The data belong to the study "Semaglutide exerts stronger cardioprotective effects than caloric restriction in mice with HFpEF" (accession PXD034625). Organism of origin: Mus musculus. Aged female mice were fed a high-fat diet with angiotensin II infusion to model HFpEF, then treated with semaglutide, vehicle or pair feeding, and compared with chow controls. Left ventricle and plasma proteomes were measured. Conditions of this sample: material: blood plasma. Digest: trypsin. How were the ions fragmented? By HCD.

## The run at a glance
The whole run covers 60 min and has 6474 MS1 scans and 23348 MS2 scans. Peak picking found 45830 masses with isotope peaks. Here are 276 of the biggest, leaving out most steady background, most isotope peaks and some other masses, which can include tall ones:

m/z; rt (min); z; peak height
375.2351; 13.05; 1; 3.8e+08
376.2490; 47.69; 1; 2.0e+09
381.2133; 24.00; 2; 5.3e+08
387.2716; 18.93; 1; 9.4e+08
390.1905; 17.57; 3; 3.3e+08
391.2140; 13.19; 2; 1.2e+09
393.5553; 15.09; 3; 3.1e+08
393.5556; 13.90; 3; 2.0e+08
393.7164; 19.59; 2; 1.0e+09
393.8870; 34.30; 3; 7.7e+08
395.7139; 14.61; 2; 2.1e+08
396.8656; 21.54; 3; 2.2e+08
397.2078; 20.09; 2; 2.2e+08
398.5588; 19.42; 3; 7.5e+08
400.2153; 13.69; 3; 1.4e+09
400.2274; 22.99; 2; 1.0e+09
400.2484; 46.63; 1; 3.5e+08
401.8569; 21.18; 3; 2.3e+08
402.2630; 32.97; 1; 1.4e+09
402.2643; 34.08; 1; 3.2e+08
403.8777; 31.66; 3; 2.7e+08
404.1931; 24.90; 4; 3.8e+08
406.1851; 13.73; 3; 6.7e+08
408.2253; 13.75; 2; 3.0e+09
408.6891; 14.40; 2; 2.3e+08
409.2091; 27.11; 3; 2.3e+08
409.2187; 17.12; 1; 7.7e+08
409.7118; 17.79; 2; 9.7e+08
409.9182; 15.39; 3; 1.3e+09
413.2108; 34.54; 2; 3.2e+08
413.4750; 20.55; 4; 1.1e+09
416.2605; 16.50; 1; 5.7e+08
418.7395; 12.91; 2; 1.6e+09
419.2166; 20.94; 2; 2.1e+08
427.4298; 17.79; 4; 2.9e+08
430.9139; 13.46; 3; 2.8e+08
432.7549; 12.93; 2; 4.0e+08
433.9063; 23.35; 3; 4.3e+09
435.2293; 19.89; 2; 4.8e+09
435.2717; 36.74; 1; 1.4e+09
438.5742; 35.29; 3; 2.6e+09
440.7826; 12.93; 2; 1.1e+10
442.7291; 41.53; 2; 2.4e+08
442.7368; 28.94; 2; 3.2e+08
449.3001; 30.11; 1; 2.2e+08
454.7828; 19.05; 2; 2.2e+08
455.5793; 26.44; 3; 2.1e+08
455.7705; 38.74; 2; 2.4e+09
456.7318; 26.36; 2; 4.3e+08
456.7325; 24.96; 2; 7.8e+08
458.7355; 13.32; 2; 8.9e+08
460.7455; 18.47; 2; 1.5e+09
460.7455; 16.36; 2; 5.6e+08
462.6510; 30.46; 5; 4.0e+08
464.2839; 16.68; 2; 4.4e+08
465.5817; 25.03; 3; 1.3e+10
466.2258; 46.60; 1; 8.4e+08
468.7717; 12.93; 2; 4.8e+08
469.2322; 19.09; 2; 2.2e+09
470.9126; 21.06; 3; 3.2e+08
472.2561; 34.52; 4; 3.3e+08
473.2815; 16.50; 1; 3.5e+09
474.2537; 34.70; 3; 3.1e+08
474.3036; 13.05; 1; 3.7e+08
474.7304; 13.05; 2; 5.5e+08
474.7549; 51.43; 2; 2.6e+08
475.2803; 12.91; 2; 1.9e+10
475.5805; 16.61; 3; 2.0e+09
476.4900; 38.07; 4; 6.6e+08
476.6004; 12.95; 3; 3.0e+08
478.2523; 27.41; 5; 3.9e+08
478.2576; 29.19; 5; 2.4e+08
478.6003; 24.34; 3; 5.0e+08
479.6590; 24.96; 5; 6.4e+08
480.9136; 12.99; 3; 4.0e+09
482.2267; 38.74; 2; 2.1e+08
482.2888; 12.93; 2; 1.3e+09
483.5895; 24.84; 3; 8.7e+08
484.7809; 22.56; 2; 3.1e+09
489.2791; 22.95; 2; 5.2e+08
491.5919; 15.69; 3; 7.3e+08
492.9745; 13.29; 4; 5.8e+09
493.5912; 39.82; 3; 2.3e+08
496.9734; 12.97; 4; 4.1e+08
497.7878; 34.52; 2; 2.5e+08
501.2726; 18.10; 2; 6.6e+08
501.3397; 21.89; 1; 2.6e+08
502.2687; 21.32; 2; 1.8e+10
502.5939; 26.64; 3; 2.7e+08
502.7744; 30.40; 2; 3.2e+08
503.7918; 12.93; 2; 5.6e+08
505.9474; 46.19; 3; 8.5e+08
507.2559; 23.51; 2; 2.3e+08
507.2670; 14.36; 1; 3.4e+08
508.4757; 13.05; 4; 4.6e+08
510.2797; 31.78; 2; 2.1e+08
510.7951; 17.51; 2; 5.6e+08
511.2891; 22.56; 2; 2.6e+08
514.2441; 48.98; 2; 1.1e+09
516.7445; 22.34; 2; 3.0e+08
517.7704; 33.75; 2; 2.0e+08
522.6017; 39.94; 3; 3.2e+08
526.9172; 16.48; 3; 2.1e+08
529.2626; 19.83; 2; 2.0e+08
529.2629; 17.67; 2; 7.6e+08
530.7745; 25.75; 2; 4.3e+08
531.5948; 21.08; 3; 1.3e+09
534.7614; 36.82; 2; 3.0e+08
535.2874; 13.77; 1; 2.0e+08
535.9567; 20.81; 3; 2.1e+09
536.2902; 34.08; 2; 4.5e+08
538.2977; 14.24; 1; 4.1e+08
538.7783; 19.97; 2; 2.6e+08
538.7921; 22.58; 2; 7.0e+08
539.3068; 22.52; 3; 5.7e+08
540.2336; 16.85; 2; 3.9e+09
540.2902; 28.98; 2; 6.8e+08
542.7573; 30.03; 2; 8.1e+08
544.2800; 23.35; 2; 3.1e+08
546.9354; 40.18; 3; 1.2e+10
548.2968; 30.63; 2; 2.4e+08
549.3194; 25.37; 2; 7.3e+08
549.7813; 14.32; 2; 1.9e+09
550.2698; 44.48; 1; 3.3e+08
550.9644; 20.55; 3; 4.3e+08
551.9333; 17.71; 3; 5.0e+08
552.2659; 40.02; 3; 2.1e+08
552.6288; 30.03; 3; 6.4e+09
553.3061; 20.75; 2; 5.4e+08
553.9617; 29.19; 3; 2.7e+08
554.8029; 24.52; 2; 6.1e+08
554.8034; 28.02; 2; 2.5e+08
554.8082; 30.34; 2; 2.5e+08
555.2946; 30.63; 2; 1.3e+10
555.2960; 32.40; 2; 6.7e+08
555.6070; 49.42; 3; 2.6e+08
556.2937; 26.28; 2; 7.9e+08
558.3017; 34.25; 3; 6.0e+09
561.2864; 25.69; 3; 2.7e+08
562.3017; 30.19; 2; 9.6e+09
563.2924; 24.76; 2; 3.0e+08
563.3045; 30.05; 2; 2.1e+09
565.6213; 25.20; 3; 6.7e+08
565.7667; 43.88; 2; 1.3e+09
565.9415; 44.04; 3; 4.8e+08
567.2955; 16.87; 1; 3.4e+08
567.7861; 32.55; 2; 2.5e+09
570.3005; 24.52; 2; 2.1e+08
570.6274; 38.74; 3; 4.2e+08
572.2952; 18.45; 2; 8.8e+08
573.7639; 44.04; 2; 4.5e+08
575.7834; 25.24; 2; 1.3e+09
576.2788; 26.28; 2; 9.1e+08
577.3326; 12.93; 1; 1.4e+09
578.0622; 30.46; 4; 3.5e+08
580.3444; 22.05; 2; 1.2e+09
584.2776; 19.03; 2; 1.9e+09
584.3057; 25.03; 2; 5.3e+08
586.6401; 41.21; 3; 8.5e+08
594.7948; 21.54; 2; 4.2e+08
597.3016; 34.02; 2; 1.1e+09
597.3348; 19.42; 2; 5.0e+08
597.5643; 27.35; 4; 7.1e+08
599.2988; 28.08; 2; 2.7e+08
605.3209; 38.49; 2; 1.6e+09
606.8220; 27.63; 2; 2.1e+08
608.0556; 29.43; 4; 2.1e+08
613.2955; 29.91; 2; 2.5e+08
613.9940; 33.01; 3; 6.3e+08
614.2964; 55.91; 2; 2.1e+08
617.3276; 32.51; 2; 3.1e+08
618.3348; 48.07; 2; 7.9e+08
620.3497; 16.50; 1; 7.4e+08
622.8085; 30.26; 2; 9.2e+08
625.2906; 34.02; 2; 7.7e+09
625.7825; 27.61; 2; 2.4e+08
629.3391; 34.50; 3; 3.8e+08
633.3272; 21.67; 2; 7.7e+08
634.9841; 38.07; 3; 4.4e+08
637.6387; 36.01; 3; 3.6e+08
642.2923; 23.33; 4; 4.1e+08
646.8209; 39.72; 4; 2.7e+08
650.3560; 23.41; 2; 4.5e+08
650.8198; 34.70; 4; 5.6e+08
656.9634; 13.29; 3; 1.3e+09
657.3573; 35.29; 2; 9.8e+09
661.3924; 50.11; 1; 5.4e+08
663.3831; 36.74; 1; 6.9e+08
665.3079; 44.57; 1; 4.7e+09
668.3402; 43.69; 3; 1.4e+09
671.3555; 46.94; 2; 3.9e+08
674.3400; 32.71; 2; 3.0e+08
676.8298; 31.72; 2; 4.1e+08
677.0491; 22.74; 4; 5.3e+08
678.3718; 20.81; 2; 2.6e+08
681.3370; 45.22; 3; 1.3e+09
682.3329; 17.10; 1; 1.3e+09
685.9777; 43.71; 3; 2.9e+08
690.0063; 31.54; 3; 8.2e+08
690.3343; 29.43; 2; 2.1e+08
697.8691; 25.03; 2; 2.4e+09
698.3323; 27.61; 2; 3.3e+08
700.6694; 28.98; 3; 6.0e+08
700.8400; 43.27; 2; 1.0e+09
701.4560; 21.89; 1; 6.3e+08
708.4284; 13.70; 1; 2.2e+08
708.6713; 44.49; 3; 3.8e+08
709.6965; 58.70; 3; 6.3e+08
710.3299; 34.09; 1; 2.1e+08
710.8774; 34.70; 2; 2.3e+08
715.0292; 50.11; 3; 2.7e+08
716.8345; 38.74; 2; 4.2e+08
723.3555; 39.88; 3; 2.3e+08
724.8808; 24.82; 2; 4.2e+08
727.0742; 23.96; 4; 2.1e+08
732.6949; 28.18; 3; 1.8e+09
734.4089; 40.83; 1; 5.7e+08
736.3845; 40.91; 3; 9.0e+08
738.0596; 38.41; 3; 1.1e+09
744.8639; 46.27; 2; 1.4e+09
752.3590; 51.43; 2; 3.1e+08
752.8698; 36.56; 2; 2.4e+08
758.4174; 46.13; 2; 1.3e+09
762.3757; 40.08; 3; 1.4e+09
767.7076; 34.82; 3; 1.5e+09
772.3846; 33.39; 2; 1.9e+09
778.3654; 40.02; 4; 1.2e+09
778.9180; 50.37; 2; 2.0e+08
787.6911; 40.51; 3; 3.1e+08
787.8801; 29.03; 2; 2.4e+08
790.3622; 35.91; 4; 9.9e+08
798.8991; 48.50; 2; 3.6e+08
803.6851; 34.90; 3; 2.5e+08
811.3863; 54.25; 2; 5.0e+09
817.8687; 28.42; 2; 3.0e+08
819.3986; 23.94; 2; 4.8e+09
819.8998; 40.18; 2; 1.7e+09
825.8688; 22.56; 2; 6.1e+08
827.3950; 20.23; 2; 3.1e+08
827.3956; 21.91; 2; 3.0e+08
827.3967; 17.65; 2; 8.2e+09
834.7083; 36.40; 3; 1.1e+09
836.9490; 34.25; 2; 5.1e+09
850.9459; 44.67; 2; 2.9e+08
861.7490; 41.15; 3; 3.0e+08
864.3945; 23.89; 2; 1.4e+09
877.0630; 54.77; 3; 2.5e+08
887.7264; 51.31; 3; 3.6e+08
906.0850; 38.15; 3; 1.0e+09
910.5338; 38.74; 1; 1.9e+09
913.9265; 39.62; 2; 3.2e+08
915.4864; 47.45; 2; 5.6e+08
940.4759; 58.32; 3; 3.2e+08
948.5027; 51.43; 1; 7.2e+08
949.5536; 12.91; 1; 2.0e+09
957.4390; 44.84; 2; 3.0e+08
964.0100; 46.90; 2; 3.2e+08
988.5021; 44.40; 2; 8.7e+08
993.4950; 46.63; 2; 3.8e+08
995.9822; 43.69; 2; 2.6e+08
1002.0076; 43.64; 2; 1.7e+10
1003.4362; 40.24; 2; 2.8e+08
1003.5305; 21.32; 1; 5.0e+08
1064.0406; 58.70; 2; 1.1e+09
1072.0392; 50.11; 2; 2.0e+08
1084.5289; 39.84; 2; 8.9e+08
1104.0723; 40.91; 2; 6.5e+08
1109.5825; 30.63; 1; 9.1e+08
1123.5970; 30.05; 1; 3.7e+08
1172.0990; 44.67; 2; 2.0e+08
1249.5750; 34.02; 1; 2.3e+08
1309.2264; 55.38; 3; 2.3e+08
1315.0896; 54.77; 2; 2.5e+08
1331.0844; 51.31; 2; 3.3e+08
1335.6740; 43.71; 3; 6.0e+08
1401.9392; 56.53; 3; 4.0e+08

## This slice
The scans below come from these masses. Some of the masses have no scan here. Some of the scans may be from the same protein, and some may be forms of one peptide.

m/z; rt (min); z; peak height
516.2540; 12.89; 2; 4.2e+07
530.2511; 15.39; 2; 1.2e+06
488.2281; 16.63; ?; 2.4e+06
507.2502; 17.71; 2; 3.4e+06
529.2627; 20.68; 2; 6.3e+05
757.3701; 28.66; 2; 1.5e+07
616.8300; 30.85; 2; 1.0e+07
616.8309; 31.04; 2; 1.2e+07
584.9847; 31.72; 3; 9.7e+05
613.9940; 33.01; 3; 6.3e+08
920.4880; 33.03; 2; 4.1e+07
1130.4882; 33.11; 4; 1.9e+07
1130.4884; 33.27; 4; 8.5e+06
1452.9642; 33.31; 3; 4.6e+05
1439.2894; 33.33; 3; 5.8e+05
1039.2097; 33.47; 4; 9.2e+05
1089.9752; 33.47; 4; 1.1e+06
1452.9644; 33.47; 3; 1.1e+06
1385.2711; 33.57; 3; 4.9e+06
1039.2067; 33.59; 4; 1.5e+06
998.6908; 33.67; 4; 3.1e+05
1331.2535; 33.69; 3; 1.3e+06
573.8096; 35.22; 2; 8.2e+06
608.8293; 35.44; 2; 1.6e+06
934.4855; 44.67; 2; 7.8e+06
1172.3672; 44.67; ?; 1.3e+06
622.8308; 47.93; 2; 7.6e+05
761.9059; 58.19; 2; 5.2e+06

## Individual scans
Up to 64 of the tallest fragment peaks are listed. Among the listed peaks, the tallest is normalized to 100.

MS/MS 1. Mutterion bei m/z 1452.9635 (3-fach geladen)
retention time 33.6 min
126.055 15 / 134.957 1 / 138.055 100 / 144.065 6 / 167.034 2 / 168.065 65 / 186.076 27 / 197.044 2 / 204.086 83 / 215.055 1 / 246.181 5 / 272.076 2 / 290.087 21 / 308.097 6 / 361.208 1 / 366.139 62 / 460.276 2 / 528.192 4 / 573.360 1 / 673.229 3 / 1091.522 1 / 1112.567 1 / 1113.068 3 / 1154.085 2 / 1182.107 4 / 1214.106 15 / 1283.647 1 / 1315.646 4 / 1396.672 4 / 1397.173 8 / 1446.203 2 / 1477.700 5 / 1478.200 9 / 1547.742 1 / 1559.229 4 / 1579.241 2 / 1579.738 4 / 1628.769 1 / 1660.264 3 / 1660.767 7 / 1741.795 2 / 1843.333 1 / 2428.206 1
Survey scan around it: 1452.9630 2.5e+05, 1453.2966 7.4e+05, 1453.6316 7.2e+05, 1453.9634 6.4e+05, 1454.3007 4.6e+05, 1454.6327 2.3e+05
Suggested sequence: IN[+2132.7513]VSYTGERPSSNM[+15.9949]VIVDVK (0.90)
Peak annotations: 246.181 is y2 | 361.208 is y3 | 460.276 is y4 | 573.360 is y5 | 138.055 is ox HexNAc fragment | 144.065 is ox HexNAc fragment | 168.065 is ox HexNAc-2H2O | 186.076 is ox HexNAc-H2O | 204.086 is ox HexNAc | 290.087 is ox NeuGc-H2O | 308.097 is ox NeuGc | 366.139 is ox HexHexNAc | 528.192 is ox Hex2HexNAc | 1112.567 is Y0²⁺ | 1214.106 is Y1²⁺ | 1315.646 is Y2²⁺ | 1396.672 is Y3²⁺ | 1477.700 is Y4²⁺ | 1113.068 is Y0²⁺ M+1 | 1397.173 is Y3²⁺ M+1 | 1478.200 is Y4²⁺ M+1

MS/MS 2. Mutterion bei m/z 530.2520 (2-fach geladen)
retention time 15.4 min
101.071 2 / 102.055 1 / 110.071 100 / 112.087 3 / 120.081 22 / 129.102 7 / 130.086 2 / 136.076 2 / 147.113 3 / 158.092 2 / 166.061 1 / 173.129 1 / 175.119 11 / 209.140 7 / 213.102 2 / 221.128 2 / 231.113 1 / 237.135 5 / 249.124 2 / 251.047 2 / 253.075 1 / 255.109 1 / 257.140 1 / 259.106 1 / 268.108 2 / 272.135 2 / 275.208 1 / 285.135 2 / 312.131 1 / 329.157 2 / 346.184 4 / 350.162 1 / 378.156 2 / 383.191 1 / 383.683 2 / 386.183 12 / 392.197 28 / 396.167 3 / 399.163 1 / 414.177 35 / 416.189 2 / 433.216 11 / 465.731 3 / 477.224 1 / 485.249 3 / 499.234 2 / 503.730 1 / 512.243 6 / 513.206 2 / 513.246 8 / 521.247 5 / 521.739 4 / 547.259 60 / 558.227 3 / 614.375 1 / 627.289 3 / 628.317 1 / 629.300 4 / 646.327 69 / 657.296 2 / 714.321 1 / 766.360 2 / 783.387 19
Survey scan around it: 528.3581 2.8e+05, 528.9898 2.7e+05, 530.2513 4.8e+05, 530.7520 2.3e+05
Suggested sequence: [+27.9949]-TFHVNSGNR (0.80); or T[+27.9949]FHVNSGNR (0.05)
The site of the modification is ambiguous.
Peak annotations for the leading candidate: 175.119 is y1 | 346.184 is y3 | 433.216 is y4 | 547.259 is y5 | 646.327 is y6 | 783.387 is y7 | 392.197 is y7²⁺ | 465.731 is y8²⁺ | 414.177 is b3 | 513.246 is b4 | 627.289 is b5 | 714.321 is b6 | 158.092 is y1-NH3 | 272.135 is y2-NH3 | 329.157 is y3-NH3 | 416.189 is y4-NH3 | 628.317 is y6-H2O | 629.300 is y6-NH3 | 766.360 is y7-NH3 | 383.191 is y7-H2O²⁺ | 383.683 is y7-NH3²⁺ | 259.106 is b2-H2O | 396.167 is b3-H2O | 102.055 is a1 | 249.124 is a2 | 386.183 is a3 | 485.249 is a4 | 521.247 is prec-H2O²⁺ | 521.739 is prec-NH3²⁺ | 209.140 is int(HV-CO) | 237.135 is int(HV) | 257.140 is int(FH-CO) | 285.135 is int(FH) | 110.071 is Imm-H | 112.087 is Imm-R-NH3 | 120.081 is Imm-F

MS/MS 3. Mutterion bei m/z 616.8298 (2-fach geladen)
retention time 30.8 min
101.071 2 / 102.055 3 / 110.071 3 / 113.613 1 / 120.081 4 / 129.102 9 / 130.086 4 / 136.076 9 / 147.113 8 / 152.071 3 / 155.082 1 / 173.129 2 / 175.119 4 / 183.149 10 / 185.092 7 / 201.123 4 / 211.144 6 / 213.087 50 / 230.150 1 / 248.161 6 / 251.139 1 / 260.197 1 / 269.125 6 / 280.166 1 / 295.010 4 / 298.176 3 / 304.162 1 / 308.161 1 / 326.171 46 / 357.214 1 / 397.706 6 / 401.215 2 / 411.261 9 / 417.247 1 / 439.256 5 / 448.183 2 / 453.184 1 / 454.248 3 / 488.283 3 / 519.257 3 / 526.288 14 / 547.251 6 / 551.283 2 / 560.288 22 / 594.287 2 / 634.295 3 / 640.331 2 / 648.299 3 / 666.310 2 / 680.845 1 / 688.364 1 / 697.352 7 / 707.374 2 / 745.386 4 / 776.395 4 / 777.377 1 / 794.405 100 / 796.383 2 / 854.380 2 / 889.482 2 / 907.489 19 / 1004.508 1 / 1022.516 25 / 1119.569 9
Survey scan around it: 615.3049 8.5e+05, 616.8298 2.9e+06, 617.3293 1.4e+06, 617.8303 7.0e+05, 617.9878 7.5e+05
Suggested sequence: no reliable match

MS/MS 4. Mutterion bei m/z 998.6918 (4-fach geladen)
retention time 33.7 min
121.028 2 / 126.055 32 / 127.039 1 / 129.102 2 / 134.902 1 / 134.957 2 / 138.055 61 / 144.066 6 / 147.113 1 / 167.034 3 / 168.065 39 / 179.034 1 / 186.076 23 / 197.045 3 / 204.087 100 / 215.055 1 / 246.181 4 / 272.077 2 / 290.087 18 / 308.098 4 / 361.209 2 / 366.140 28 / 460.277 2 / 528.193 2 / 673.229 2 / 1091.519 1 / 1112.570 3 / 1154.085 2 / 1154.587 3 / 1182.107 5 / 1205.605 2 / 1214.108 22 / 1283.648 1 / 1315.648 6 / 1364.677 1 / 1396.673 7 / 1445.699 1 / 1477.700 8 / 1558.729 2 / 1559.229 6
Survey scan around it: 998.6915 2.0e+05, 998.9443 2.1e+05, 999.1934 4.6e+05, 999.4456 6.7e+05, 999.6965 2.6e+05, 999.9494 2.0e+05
Suggested sequence: IN[+1767.6191]VSYTGERPSSNM[+15.9949]VIVDVK (0.90)
Peak annotations: 147.113 is y1 | 246.181 is y2 | 361.209 is y3 | 460.277 is y4 | 129.102 is y1-H2O | 138.055 is ox HexNAc fragment | 144.066 is ox HexNAc fragment | 168.065 is ox HexNAc-2H2O | 186.076 is ox HexNAc-H2O | 204.087 is ox HexNAc | 290.087 is ox NeuGc-H2O | 308.098 is ox NeuGc | 366.140 is ox HexHexNAc | 528.193 is ox Hex2HexNAc | 1112.570 is Y0²⁺ | 1214.108 is Y1²⁺ | 1315.648 is Y2²⁺ | 1396.673 is Y3²⁺ | 1477.700 is Y4²⁺ | 1558.729 is Y5²⁺ | 1559.229 is Y5²⁺ M+1

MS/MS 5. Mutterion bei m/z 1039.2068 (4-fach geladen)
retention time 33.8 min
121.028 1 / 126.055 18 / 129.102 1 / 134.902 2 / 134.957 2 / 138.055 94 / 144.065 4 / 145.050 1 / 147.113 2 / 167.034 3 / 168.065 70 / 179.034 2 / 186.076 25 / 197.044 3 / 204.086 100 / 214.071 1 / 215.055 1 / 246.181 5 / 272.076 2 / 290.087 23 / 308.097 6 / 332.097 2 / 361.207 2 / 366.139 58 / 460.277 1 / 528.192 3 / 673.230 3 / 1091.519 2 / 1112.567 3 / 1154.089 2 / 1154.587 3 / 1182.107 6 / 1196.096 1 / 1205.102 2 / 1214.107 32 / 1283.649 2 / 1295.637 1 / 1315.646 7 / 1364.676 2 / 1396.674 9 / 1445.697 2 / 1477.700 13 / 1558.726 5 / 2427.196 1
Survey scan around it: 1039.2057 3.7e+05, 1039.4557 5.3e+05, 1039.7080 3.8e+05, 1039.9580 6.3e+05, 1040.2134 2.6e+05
Suggested sequence: IN[+1929.6719]VSYTGERPSSNM[+15.9949]VIVDVK (0.90)
Peak annotations: 147.113 is y1 | 246.181 is y2 | 361.207 is y3 | 460.277 is y4 | 129.102 is y1-H2O | 138.055 is ox HexNAc fragment | 144.065 is ox HexNAc fragment | 168.065 is ox HexNAc-2H2O | 186.076 is ox HexNAc-H2O | 204.086 is ox HexNAc | 290.087 is ox NeuGc-H2O | 308.097 is ox NeuGc | 366.139 is ox HexHexNAc | 528.192 is ox Hex2HexNAc | 1112.567 is Y0²⁺ | 1214.107 is Y1²⁺ | 1315.646 is Y2²⁺ | 1396.674 is Y3²⁺ | 1477.700 is Y4²⁺ | 1558.726 is Y5²⁺ | 2427.196 is Y1

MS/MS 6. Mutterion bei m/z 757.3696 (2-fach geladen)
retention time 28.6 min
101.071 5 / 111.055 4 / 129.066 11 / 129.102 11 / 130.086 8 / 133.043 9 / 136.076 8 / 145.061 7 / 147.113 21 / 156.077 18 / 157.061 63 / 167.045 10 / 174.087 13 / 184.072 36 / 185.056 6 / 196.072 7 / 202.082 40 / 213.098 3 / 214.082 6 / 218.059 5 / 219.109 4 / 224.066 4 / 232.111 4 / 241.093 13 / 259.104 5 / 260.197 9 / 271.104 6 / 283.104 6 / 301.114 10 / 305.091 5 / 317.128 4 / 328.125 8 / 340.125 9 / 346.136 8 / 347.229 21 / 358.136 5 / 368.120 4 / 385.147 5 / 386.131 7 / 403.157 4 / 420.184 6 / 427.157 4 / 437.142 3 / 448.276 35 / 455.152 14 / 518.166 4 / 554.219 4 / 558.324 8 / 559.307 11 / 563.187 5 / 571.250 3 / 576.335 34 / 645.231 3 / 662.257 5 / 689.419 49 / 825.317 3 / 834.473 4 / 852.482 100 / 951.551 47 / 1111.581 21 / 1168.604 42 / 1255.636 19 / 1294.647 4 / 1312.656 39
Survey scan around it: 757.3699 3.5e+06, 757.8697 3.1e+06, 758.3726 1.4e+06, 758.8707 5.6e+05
Suggested sequence: [+57.0215]-GSGSGC[+57.0215]VYLQTSLK (0.55)
Peak annotations: 147.113 is y1 | 260.197 is y2 | 347.229 is y3 | 448.276 is y4 | 576.335 is y5 | 689.419 is y6 | 852.482 is y7 | 951.551 is y8 | 1111.581 is y9 | 1168.604 is y10 | 1255.636 is y11 | 1312.656 is y12 | 202.082 is b2 | 259.104 is b3 | 346.136 is b4 | 403.157 is b5 | 563.187 is b6 | 662.257 is b7 | 825.317 is b8 | 129.102 is y1-H2O | 130.086 is y1-NH3 | 558.324 is y5-H2O | 559.307 is y5-NH3 | 834.473 is y7-H2O | 1294.647 is y12-H2O | 184.072 is b2-H2O | 241.093 is b3-H2O | 328.125 is b4-H2O | 385.147 is b5-H2O | 174.087 is a2 | 145.061 is int(SG) | 218.059 is int(GC[+57.0215]) | 305.091 is int(SGC[+57.0215]) | 317.128 is int(GC[+57.0215]V) | 101.071 is Imm-Q | 133.043 is Imm-C(cam) | 136.076 is Imm-Y

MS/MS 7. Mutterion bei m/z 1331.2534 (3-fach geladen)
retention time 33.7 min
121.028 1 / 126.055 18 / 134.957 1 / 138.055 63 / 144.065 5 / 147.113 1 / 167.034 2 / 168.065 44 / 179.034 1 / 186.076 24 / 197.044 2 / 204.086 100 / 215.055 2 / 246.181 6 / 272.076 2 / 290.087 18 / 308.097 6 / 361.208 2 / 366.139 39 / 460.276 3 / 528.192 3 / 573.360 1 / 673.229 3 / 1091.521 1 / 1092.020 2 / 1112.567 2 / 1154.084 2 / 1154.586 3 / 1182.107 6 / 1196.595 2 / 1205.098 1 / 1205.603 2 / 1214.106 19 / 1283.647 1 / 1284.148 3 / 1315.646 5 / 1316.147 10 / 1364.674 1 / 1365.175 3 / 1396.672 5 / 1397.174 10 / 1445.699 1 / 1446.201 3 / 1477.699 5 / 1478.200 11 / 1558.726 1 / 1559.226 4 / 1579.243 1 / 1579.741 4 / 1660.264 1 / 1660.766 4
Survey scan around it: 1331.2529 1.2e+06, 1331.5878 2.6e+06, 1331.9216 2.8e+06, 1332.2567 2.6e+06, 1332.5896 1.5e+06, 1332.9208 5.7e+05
Suggested sequence: IN[+1767.6191]VSYTGERPSSNM[+15.9949]VIVDVK (0.90)
Peak annotations: 147.113 is y1 | 246.181 is y2 | 361.208 is y3 | 460.276 is y4 | 573.360 is y5 | 138.055 is ox HexNAc fragment | 144.065 is ox HexNAc fragment | 168.065 is ox HexNAc-2H2O | 186.076 is ox HexNAc-H2O | 204.086 is ox HexNAc | 290.087 is ox NeuGc-H2O | 308.097 is ox NeuGc | 366.139 is ox HexHexNAc | 528.192 is ox Hex2HexNAc | 1112.567 is Y0²⁺ | 1214.106 is Y1²⁺ | 1315.646 is Y2²⁺ | 1396.672 is Y3²⁺ | 1477.699 is Y4²⁺ | 1558.726 is Y5²⁺ | 1316.147 is Y2²⁺ M+1 | 1397.174 is Y3²⁺ M+1 | 1478.200 is Y4²⁺ M+1 | 1559.226 is Y5²⁺ M+1

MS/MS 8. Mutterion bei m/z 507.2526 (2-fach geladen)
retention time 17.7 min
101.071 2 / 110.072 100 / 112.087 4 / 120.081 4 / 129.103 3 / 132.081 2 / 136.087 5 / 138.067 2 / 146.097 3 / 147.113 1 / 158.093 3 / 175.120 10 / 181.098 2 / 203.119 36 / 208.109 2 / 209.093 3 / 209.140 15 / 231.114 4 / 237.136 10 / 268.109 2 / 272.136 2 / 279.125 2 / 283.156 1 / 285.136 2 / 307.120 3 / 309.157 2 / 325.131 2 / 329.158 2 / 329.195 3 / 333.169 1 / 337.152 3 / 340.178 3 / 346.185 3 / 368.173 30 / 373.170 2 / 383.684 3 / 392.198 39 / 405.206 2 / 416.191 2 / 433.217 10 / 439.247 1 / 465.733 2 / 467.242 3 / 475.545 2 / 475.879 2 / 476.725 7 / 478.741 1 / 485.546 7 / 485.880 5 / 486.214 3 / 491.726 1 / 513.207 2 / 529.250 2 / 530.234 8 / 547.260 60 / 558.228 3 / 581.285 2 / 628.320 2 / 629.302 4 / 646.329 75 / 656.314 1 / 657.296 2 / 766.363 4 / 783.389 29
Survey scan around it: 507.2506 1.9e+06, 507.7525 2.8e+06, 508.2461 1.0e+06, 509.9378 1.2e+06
Suggested sequence: T[-18.0106]FHVNSGNR (0.90)
Peak annotations: 175.120 is y1 | 346.185 is y3 | 433.217 is y4 | 547.260 is y5 | 646.329 is y6 | 783.389 is y7 | 392.198 is y7²⁺ | 465.733 is y8²⁺ | 231.114 is b2 | 368.173 is b3 | 467.242 is b4 | 581.285 is b5 | 158.093 is y1-NH3 | 272.136 is y2-NH3 | 329.158 is y3-NH3 | 416.191 is y4-NH3 | 208.109 is y4-H2O²⁺ | 529.250 is y5-H2O | 530.234 is y5-NH3 | 628.320 is y6-H2O | 629.302 is y6-NH3 | 766.363 is y7-NH3 | 383.684 is y7-NH3²⁺ | 203.119 is a2 | 340.178 is a3 | 439.247 is a4 | 209.140 is int(HV-CO) | 237.136 is int(HV) | 285.136 is int(FH) | 110.072 is Imm-H | 112.087 is Imm-R-NH3 | 120.081 is Imm-F

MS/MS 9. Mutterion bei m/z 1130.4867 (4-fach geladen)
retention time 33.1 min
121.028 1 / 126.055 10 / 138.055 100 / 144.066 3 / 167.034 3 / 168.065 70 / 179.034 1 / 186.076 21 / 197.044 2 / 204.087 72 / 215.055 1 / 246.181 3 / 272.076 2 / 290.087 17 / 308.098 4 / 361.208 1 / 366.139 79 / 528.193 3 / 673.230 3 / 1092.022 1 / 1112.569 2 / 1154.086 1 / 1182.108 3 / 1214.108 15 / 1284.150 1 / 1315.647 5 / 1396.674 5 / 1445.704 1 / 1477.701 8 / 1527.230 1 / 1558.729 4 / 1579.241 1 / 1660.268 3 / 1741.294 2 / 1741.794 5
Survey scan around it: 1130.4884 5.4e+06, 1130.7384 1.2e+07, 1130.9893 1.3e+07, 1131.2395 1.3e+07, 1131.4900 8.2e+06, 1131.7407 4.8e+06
Suggested sequence: unidentified

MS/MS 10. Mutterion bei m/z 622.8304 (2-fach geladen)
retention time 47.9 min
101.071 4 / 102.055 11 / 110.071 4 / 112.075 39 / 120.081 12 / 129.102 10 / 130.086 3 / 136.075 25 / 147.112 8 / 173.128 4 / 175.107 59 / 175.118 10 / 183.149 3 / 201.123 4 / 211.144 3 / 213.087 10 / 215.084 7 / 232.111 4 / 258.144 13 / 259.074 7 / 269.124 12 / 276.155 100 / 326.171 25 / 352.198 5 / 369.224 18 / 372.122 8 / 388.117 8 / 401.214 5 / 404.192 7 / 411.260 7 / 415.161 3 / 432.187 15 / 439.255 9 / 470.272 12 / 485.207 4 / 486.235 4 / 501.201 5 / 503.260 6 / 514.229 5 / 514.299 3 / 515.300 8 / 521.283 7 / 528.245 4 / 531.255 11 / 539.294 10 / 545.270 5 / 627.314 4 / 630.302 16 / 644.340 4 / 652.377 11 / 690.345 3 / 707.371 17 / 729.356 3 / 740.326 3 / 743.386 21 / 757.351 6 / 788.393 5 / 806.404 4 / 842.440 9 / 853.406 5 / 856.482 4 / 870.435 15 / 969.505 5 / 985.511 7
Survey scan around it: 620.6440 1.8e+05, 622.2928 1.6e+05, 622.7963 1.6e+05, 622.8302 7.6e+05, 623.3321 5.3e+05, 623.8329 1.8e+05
Suggested sequence: LPDLPGNYVTK[+27.9949] (0.90)
Peak annotations: 175.107 is y1 | 276.155 is y2 | 806.404 is y7 | 211.144 is b2 | 326.171 is b3 | 439.255 is b4 | 707.371 is b7 | 870.435 is b8 | 969.505 is b9 | 258.144 is y2-H2O | 788.393 is y7-H2O | 690.345 is b7-NH3 | 853.406 is b8-NH3 | 183.149 is a2 | 411.260 is a4 | 842.440 is a8 | 173.128 is int(VT-CO) | 201.123 is int(VT) | 213.087 is int(PD) | 269.124 is int(PGN) | 432.187 is int(PGNY) | 531.255 is int(PGNYV) | 136.075 is Imm-Y

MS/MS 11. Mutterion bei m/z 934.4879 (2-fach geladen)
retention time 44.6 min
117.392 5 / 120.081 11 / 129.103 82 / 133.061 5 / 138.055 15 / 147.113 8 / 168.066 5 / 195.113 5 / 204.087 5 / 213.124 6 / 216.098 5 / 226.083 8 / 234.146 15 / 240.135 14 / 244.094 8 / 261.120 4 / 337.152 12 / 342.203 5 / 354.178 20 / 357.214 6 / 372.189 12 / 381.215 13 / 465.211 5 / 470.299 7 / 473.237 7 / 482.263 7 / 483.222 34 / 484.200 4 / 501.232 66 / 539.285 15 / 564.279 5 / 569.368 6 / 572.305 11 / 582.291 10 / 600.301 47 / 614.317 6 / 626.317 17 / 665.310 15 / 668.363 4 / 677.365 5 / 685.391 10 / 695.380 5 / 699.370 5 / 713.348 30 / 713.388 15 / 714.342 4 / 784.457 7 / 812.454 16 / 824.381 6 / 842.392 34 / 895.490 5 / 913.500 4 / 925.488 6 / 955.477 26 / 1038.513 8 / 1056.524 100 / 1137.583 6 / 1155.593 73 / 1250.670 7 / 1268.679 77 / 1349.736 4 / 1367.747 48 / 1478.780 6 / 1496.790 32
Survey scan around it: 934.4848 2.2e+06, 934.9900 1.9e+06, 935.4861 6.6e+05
Suggested sequence: [+27.9949]-SQKEVLVTIESSGTFSK (0.80); or SQK[+27.9949]EVLVTIESSGTFSK (0.10)
The site of the modification is ambiguous.
Peak annotations for the leading candidate: 147.113 is y1 | 234.146 is y2 | 381.215 is y3 | 482.263 is y4 | 539.285 is y5 | 626.317 is y6 | 713.348 is y7 | 842.392 is y8 | 955.477 is y9 | 1056.524 is y10 | 1155.593 is y11 | 1268.679 is y12 | 1367.747 is y13 | 1496.790 is y14 | 244.094 is b2 | 372.189 is b3 | 501.232 is b4 | 600.301 is b5 | 713.388 is b6 | 812.454 is b7 | 913.500 is b8 | 129.103 is y1-H2O | 824.381 is y8-H2O | 1038.513 is y10-H2O | 1137.583 is y11-H2O | 1250.670 is y12-H2O | 1349.736 is y13-H2O | 1478.780 is y14-H2O | 226.083 is b2-H2O | 354.178 is b3-H2O | 483.222 is b4-H2O | 484.200 is b4-NH3 | 582.291 is b5-H2O | 695.380 is b6-H2O | 895.490 is b8-H2O | 216.098 is a2 | 473.237 is a4 | 572.305 is a5 | 685.391 is a6 | 784.457 is a7 | 925.488 is prec-H2O²⁺ | 342.203 is int(EVL) | 357.214 is int(KEV) | 470.299 is int(KEVL) | 120.081 is Imm-F

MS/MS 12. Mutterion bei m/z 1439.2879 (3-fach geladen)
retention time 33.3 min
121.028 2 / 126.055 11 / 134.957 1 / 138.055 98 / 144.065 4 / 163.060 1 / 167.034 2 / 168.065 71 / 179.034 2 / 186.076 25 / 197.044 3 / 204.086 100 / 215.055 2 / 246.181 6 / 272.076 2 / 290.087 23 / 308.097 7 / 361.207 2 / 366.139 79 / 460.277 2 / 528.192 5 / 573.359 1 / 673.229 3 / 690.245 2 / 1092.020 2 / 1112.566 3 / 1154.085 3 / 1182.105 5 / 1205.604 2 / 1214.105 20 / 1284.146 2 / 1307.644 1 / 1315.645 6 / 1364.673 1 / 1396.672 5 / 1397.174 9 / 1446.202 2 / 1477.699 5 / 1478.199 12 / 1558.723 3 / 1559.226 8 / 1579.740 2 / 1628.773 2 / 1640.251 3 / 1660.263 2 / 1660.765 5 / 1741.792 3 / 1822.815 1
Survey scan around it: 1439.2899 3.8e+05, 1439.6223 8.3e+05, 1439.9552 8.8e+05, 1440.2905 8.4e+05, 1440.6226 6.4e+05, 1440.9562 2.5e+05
Suggested sequence: IN[+2091.7248]VSYTGERPSSNM[+15.9949]VIVDVK (0.90)
Peak annotations: 246.181 is y2 | 361.207 is y3 | 460.277 is y4 | 573.359 is y5 | 138.055 is ox HexNAc fragment | 144.065 is ox HexNAc fragment | 168.065 is ox HexNAc-2H2O | 186.076 is ox HexNAc-H2O | 204.086 is ox HexNAc | 290.087 is ox NeuGc-H2O | 308.097 is ox NeuGc | 366.139 is ox HexHexNAc | 528.192 is ox Hex2HexNAc | 1112.566 is Y0²⁺ | 1214.105 is Y1²⁺ | 1315.645 is Y2²⁺ | 1396.672 is Y3²⁺ | 1477.699 is Y4²⁺ | 1558.723 is Y5²⁺ | 1397.174 is Y3²⁺ M+1 | 1478.199 is Y4²⁺ M+1 | 1559.226 is Y5²⁺ M+1

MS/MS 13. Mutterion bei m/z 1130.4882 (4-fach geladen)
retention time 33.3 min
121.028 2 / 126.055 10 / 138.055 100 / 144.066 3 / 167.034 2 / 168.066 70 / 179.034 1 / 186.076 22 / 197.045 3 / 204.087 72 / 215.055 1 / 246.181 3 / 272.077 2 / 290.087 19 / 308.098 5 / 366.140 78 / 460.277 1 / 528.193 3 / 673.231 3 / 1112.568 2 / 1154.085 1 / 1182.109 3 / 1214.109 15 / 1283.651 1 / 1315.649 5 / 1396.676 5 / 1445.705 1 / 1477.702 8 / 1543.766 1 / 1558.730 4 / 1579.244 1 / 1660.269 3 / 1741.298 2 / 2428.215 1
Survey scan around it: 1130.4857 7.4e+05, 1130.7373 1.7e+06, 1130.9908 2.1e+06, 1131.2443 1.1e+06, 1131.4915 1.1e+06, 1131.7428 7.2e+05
Suggested sequence: unidentified

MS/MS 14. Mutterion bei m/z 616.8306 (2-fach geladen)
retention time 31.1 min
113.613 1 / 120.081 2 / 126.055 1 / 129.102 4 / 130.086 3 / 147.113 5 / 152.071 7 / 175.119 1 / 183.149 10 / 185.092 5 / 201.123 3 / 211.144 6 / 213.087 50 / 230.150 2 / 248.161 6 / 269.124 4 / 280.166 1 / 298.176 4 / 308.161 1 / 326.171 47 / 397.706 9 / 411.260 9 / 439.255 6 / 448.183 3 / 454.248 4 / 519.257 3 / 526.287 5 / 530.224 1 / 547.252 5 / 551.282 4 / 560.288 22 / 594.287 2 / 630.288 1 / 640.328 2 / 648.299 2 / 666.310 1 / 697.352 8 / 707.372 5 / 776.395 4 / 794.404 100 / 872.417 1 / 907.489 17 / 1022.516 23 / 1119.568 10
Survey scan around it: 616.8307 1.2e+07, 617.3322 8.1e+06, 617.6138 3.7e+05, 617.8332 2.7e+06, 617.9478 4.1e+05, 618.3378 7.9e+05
Suggested sequence: unknown

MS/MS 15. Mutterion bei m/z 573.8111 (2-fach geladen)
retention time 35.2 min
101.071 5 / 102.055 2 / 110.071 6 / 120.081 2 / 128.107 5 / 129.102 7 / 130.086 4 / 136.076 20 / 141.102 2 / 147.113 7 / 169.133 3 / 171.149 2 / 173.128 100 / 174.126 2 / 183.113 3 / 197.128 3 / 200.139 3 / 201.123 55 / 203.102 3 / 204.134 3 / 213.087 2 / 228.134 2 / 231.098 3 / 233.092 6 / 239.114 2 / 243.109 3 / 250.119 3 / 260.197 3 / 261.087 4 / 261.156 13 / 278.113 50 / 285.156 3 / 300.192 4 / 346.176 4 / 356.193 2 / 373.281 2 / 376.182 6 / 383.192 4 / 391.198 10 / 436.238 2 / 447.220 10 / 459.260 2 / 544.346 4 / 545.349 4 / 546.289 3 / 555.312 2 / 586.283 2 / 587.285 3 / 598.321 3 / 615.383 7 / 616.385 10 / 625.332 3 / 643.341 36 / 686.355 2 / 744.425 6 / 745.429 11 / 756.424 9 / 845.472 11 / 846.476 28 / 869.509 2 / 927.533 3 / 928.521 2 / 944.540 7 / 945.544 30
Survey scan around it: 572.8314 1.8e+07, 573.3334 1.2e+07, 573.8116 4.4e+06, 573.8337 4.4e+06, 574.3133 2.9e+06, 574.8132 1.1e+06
Suggested sequence: YNILPVAD[+57.0215]GK (0.55)
Peak annotations: 147.113 is y1 | 204.134 is y2 | 376.182 is y3 | 447.220 is y4 | 546.289 is y5 | 643.341 is y6 | 756.424 is y7 | 869.509 is y8 | 278.113 is b2 | 391.198 is b3 | 129.102 is y1-H2O | 130.086 is y1-NH3 | 625.332 is y6-H2O | 261.087 is b2-NH3 | 250.119 is a2 | 136.076 is Imm-Y

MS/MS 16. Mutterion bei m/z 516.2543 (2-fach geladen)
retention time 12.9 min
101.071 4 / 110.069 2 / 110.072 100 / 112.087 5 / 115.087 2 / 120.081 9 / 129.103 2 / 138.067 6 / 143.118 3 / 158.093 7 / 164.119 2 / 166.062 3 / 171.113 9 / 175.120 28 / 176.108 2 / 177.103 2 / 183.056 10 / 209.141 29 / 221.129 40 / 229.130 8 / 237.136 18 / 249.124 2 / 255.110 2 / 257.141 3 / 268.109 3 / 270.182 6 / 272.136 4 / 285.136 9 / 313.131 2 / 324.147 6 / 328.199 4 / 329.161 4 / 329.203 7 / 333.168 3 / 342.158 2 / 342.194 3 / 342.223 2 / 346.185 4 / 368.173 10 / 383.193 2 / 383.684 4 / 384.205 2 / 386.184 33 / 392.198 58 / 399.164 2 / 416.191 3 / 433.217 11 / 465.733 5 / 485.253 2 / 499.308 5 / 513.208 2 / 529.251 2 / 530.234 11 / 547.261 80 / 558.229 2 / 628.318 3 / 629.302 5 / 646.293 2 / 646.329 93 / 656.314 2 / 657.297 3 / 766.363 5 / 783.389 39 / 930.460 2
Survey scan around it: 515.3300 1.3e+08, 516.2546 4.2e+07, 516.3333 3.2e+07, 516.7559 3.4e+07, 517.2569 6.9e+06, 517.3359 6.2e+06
Compared with scan 8, this peptide measures about 18.00 Da heavier. Recurring here: that scan's y1, y3, y4, y5, y6, y7, y7²⁺ and y8²⁺. Moved by the same mass: that scan's b2 to 249.124, b3 to 386.184, b4 to 485.253.
Suggested sequence: TFHVNSGNR (0.99)
Peak annotations: 175.120 is y1 | 346.185 is y3 | 433.217 is y4 | 547.261 is y5 | 646.329 is y6 | 783.389 is y7 | 392.198 is y7²⁺ | 930.460 is y8 | 465.733 is y8²⁺ | 249.124 is b2 | 386.184 is b3 | 485.253 is b4 | 158.093 is y1-NH3 | 272.136 is y2-NH3 | 329.161 is y3-NH3 | 416.191 is y4-NH3 | 529.251 is y5-H2O | 530.234 is y5-NH3 | 628.318 is y6-H2O | 629.302 is y6-NH3 | 766.363 is y7-NH3 | 383.193 is y7-H2O²⁺ | 383.684 is y7-NH3²⁺ | 368.173 is b3-H2O | 221.129 is a2 | 209.141 is int(HV-CO) | 237.136 is int(HV) | 257.141 is int(FH-CO) | 285.136 is int(FH) | 384.205 is int(FHV) | 110.072 is Imm-H | 112.087 is Imm-R-NH3 | 120.081 is Imm-F

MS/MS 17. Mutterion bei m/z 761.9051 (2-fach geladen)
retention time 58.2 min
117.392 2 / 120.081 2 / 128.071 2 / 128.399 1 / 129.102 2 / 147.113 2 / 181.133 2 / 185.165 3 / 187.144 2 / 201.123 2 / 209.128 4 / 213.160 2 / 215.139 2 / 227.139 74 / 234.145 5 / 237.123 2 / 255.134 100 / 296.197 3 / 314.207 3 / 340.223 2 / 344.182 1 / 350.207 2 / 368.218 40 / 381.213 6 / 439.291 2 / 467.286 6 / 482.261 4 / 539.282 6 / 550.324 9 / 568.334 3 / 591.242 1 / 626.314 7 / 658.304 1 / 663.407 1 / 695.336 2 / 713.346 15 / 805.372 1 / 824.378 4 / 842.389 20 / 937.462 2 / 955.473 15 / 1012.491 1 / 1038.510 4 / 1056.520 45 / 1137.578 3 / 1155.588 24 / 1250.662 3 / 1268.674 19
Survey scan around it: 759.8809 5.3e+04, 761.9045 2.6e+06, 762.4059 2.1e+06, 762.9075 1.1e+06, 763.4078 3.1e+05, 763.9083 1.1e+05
Suggested sequence: [+26.0157]-EVLVTIESSGTFSK (0.85)
Peak annotations: 147.113 is y1 | 234.145 is y2 | 381.213 is y3 | 482.261 is y4 | 539.282 is y5 | 626.314 is y6 | 713.346 is y7 | 842.389 is y8 | 955.473 is y9 | 1056.520 is y10 | 1155.588 is y11 | 1268.674 is y12 | 255.134 is b2 | 368.218 is b3 | 467.286 is b4 | 568.334 is b5 | 129.102 is y1-H2O | 695.336 is y7-H2O | 824.378 is y8-H2O | 937.462 is y9-H2O | 1038.510 is y10-H2O | 1137.578 is y11-H2O | 1250.662 is y12-H2O | 237.123 is b2-H2O | 350.207 is b3-H2O | 550.324 is b5-H2O | 663.407 is b6-H2O | 128.071 is a1 | 227.139 is a2 | 340.223 is a3 | 439.291 is a4 | 185.165 is int(VL-CO) | 187.144 is int(TI-CO) | 201.123 is int(VT) | 213.160 is int(VL) | 215.139 is int(TI) | 296.197 is int(LVT-H2O) | 314.207 is int(LVT) | 344.182 is int(TIE) | 120.081 is Imm-F

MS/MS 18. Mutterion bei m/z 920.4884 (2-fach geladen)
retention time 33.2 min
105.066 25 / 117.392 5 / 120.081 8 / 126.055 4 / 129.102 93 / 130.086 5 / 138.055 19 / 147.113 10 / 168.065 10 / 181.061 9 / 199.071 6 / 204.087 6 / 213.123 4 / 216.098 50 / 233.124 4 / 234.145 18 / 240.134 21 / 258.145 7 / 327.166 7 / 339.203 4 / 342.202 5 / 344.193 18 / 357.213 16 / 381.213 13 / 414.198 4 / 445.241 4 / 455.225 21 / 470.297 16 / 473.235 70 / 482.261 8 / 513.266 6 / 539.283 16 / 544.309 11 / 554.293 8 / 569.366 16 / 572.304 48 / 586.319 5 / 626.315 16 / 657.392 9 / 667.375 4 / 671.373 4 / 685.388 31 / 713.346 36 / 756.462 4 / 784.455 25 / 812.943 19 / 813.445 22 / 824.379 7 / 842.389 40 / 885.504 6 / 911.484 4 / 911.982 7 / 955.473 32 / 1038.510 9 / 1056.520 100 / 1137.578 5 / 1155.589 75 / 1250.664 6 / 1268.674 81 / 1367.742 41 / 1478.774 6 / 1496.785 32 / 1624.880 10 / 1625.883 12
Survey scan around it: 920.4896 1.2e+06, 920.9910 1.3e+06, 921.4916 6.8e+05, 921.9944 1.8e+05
Against scan 17, this peptide measures about 317.17 Da heavier. The peaks in common include scan 17's y5, y6, y7, y8, y9, y10, y11 and y12. Shifted by that mass: that scan's b2 to 572.304 (b5 here), b3 to 685.388 (b6 here), b4 to 784.455 (b7 here), b5 to 885.504 (b8 here).
Suggested sequence: SQKEVLVTIESSGTFSK (0.99)
Peak annotations: 147.113 is y1 | 234.145 is y2 | 381.213 is y3 | 482.261 is y4 | 539.283 is y5 | 626.315 is y6 | 713.346 is y7 | 842.389 is y8 | 955.473 is y9 | 1056.520 is y10 | 1155.589 is y11 | 1268.674 is y12 | 1367.742 is y13 | 1496.785 is y14 | 1624.880 is y15 | 812.943 is y15²⁺ | 216.098 is b2 | 344.193 is b3 | 473.235 is b4 | 572.304 is b5 | 685.388 is b6 | 784.455 is b7 | 885.504 is b8 | 129.102 is y1-H2O | 130.086 is y1-NH3 | 824.379 is y8-H2O | 1038.510 is y10-H2O | 1137.578 is y11-H2O | 1250.664 is y12-H2O | 1478.774 is y14-H2O | 199.071 is b2-NH3 | 327.166 is b3-NH3 | 455.225 is b4-H2O | 554.293 is b5-H2O | 667.375 is b6-H2O | 445.241 is a4 | 544.309 is a5 | 657.392 is a6 | 756.462 is a7 | 911.484 is prec-H2O²⁺ | 911.982 is prec-NH3²⁺ | 240.134 is int(KE-H2O) | 258.145 is int(KE) | 339.203 is int(KEV-H2O) | 342.202 is int(EVL) | 357.213 is int(KEV) | 470.297 is int(KEVL) | 120.081 is Imm-F | 813.445 is y15²⁺ M+1 | 1625.883 is y15 M+1

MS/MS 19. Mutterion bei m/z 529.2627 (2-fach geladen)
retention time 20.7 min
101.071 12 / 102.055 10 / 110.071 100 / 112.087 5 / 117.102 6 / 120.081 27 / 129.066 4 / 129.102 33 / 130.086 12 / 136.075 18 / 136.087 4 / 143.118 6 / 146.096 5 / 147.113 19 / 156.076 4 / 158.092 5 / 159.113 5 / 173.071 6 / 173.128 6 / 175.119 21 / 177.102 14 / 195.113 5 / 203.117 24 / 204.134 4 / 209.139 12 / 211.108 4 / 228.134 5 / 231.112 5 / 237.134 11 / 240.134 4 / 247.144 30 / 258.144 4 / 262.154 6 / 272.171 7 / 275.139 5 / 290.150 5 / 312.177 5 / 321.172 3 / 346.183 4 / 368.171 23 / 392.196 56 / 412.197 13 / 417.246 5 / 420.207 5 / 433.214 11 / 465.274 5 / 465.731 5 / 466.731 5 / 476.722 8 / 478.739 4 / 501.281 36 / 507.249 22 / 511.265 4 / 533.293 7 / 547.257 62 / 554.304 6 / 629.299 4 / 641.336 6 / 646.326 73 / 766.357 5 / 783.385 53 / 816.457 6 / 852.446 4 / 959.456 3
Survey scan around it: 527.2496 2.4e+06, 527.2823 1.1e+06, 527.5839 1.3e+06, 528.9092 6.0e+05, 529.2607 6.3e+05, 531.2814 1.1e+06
Relative to scan 16, this peptide measures about 26.02 Da heavier. Shared peaks include that scan's y1, y3, y4, y5, y6, y7, y7²⁺ and y8²⁺. Moved by the same mass: scan 16's b2 to 275.139, b3 to 412.197, b4 to 511.265.
Suggested sequence: [+26.0157]-TFHVNSGNR (0.75)
Peak annotations: 175.119 is y1 | 346.183 is y3 | 433.214 is y4 | 547.257 is y5 | 646.326 is y6 | 783.385 is y7 | 392.196 is y7²⁺ | 465.731 is y8²⁺ | 275.139 is b2 | 412.197 is b3 | 511.265 is b4 | 158.092 is y1-NH3 | 629.299 is y6-NH3 | 766.357 is y7-NH3 | 247.144 is a2 | 209.139 is int(HV-CO) | 237.134 is int(HV) | 110.071 is Imm-H | 112.087 is Imm-R-NH3 | 120.081 is Imm-F

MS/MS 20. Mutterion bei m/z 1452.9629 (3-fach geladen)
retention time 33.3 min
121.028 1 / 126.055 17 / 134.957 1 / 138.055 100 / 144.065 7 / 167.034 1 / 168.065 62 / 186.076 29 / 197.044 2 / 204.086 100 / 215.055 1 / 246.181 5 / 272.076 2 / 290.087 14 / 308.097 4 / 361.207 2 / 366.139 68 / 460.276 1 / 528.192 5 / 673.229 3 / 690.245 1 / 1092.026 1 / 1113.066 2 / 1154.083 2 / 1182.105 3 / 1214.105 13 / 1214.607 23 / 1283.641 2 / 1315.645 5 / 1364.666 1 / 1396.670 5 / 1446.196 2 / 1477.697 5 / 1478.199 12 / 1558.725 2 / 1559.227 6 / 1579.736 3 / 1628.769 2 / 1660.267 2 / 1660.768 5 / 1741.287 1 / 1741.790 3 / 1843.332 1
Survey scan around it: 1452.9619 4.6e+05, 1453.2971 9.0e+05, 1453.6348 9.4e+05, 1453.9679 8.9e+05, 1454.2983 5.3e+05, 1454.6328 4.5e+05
Suggested sequence: unknown

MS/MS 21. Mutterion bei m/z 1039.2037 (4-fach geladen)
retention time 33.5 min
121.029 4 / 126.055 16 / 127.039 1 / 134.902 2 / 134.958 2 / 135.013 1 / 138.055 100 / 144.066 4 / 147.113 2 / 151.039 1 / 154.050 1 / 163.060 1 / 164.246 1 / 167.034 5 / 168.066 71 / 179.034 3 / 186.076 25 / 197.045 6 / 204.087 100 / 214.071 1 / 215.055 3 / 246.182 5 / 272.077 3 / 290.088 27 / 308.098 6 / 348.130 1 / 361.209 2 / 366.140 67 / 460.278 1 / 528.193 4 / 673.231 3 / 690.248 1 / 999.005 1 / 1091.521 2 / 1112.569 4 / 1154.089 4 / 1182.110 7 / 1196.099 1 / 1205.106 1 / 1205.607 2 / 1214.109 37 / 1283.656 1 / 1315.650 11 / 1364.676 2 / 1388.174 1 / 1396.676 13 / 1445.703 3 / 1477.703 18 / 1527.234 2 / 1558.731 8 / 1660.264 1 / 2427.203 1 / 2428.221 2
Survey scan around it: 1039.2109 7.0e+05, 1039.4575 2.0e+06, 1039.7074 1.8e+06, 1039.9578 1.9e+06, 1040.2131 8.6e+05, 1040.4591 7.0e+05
Suggested sequence: IN[+1929.6719]VSYTGERPSSNM[+15.9949]VIVDVK (0.90)
Peak annotations: 147.113 is y1 | 246.182 is y2 | 361.209 is y3 | 460.278 is y4 | 999.005 is y18²⁺ | 138.055 is ox HexNAc fragment | 144.066 is ox HexNAc fragment | 168.066 is ox HexNAc-2H2O | 186.076 is ox HexNAc-H2O | 204.087 is ox HexNAc | 290.088 is ox NeuGc-H2O | 308.098 is ox NeuGc | 366.140 is ox HexHexNAc | 528.193 is ox Hex2HexNAc | 1112.569 is Y0²⁺ | 1214.109 is Y1²⁺ | 1315.650 is Y2²⁺ | 1396.676 is Y3²⁺ | 1477.703 is Y4²⁺ | 1558.731 is Y5²⁺ | 2427.203 is Y1 | 2428.221 is Y1 M+1

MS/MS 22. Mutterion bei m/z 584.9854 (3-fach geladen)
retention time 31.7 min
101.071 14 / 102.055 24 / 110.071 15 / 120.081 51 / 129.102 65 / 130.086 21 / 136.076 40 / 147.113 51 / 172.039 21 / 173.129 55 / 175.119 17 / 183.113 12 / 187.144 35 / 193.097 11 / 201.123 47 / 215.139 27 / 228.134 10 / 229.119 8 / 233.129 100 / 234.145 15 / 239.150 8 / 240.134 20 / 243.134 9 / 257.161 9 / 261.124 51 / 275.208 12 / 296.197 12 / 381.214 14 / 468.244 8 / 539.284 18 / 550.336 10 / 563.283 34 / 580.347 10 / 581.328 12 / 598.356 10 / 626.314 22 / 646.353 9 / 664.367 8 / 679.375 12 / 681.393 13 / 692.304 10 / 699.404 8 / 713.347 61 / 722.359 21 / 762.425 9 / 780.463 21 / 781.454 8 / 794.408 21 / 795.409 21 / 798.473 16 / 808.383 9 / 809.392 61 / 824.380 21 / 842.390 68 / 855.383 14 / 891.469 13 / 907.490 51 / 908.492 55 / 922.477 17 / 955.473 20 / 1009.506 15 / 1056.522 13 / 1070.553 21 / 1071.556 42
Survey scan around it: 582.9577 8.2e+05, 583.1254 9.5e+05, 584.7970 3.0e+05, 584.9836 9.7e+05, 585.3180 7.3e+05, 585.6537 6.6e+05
Against scan 18, the neutral mass is about 87.03 Da lighter. The peaks in common include that scan's y2, y3, y5, y6, y7, y8, y9 and y10. Shifted by that mass: that scan's b3 to 257.161 (b2 here), b6 to 598.356 (b5 here), b8 to 798.473 (b7 here).
Suggested sequence: QKEVLVTIESSGTFSK (0.99)
Peak annotations: 147.113 is y1 | 234.145 is y2 | 381.214 is y3 | 539.284 is y5 | 626.314 is y6 | 713.347 is y7 | 842.390 is y8 | 955.473 is y9 | 1056.522 is y10 | 257.161 is b2 | 598.356 is b5 | 798.473 is b7 | 129.102 is y1-H2O | 130.086 is y1-NH3 | 824.380 is y8-H2O | 239.150 is b2-H2O | 240.134 is b2-NH3 | 120.081 is b2-H2O²⁺ | 468.244 is b4-NH3 | 580.347 is b5-H2O | 581.328 is b5-NH3 | 780.463 is b7-H2O | 795.409 is b15-NH3²⁺ | 101.071 is a1 | 102.055 is Imm-E

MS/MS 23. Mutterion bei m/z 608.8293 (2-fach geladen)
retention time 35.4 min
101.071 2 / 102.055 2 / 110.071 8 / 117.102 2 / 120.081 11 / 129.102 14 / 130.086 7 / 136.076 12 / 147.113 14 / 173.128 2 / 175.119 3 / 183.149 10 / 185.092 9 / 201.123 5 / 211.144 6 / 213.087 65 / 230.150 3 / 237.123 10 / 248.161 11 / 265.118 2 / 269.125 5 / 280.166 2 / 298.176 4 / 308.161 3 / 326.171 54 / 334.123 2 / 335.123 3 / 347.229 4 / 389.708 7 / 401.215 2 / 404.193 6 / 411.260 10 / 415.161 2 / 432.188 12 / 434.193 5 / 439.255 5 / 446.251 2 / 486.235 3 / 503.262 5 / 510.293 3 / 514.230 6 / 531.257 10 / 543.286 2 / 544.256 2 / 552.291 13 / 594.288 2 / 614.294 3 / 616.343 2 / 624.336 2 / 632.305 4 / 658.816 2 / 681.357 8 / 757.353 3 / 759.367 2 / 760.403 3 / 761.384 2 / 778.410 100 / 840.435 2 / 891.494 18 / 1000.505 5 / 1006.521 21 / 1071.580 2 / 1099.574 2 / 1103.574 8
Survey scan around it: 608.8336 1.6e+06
Against scan 10, this peptide measures about 28.00 Da lighter. The peaks in common include scan 10's b2, b3 and b4. Moved by the same mass: scan 10's y2 to 248.161, y7 to 778.410.
Suggested sequence: LPDLPGNYVTK (0.90)
Peak annotations: 147.113 is y1 | 248.161 is y2 | 347.229 is y3 | 510.293 is y4 | 624.336 is y5 | 681.357 is y6 | 778.410 is y7 | 389.708 is y7²⁺ | 891.494 is y8 | 446.251 is y8²⁺ | 1006.521 is y9 | 1103.574 is y10 | 552.291 is y10²⁺ | 211.144 is b2 | 326.171 is b3 | 439.255 is b4 | 129.102 is y1-H2O | 130.086 is y1-NH3 | 230.150 is y2-H2O | 760.403 is y7-H2O | 761.384 is y7-NH3 | 543.286 is y10-H2O²⁺ | 308.161 is b3-H2O | 183.149 is a2 | 298.176 is a3 | 411.260 is a4 | 173.128 is int(VT-CO) | 185.092 is int(PD-CO) | 201.123 is int(VT) | 213.087 is int(PD) | 269.125 is int(PGN) | 432.188 is int(PGNY) | 531.257 is int(PGNYV) | 594.288 is int(PDLPGN) | 632.305 is int(PGNYVT) | 136.076 is Imm-Y

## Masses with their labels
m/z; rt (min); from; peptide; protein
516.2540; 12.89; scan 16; TFHVNSGNR; Pzp
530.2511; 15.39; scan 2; [+27.9949]-TFHVNSGNR (site uncertain); Pzp
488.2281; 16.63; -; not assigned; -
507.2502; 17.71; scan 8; T[-18.0106]FHVNSGNR; Pzp
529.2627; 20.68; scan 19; [+26.0157]-TFHVNSGNR (uncertain); Pzp, if the peptide is right
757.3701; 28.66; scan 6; [+57.0215]-GSGSGC[+57.0215]VYLQTSLK (uncertain); Pzp, if the peptide is right
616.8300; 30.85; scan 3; not assigned; -
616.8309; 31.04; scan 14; not assigned; -
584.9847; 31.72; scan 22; QKEVLVTIESSGTFSK; Pzp
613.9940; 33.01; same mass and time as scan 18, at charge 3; SQKEVLVTIESSGTFSK; Pzp
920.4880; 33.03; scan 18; SQKEVLVTIESSGTFSK; Pzp
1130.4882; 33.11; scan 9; not assigned; -
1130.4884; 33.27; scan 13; not assigned; -
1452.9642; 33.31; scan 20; not assigned; -
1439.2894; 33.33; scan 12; IN[+2091.7248]VSYTGERPSSNM[+15.9949]VIVDVK; Pzp
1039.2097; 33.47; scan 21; IN[+1929.6719]VSYTGERPSSNM[+15.9949]VIVDVK; Pzp
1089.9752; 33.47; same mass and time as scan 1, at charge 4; IN[+2132.7513]VSYTGERPSSNM[+15.9949]VIVDVK; Pzp
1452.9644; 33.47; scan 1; IN[+2132.7513]VSYTGERPSSNM[+15.9949]VIVDVK; Pzp
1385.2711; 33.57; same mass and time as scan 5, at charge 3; IN[+1929.6719]VSYTGERPSSNM[+15.9949]VIVDVK; Pzp
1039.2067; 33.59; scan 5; IN[+1929.6719]VSYTGERPSSNM[+15.9949]VIVDVK; Pzp
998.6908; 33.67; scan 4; IN[+1767.6191]VSYTGERPSSNM[+15.9949]VIVDVK; Pzp
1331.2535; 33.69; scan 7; IN[+1767.6191]VSYTGERPSSNM[+15.9949]VIVDVK; Pzp
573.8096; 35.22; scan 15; YNILPVAD[+57.0215]GK (uncertain); Pzp, if the peptide is right
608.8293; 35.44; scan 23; LPDLPGNYVTK; Pzp
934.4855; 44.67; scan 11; [+27.9949]-SQKEVLVTIESSGTFSK (site uncertain); Pzp
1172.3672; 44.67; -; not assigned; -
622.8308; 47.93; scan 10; LPDLPGNYVTK[+27.9949]; Pzp
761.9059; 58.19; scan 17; [+26.0157]-EVLVTIESSGTFSK; Pzp

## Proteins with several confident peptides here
- Scans 1, 2, 4, 5, 7, 8, 10, 11, 12, 16, 17, 18, 21, 22 and 23: 6 peptides of Pregnancy zone protein (Pzp, Q61838). These scans cover residues 1290-1315, 1323-1333 and 1384-1403 of its 1495 residues. Scans 6, 15 and 19 may belong here too.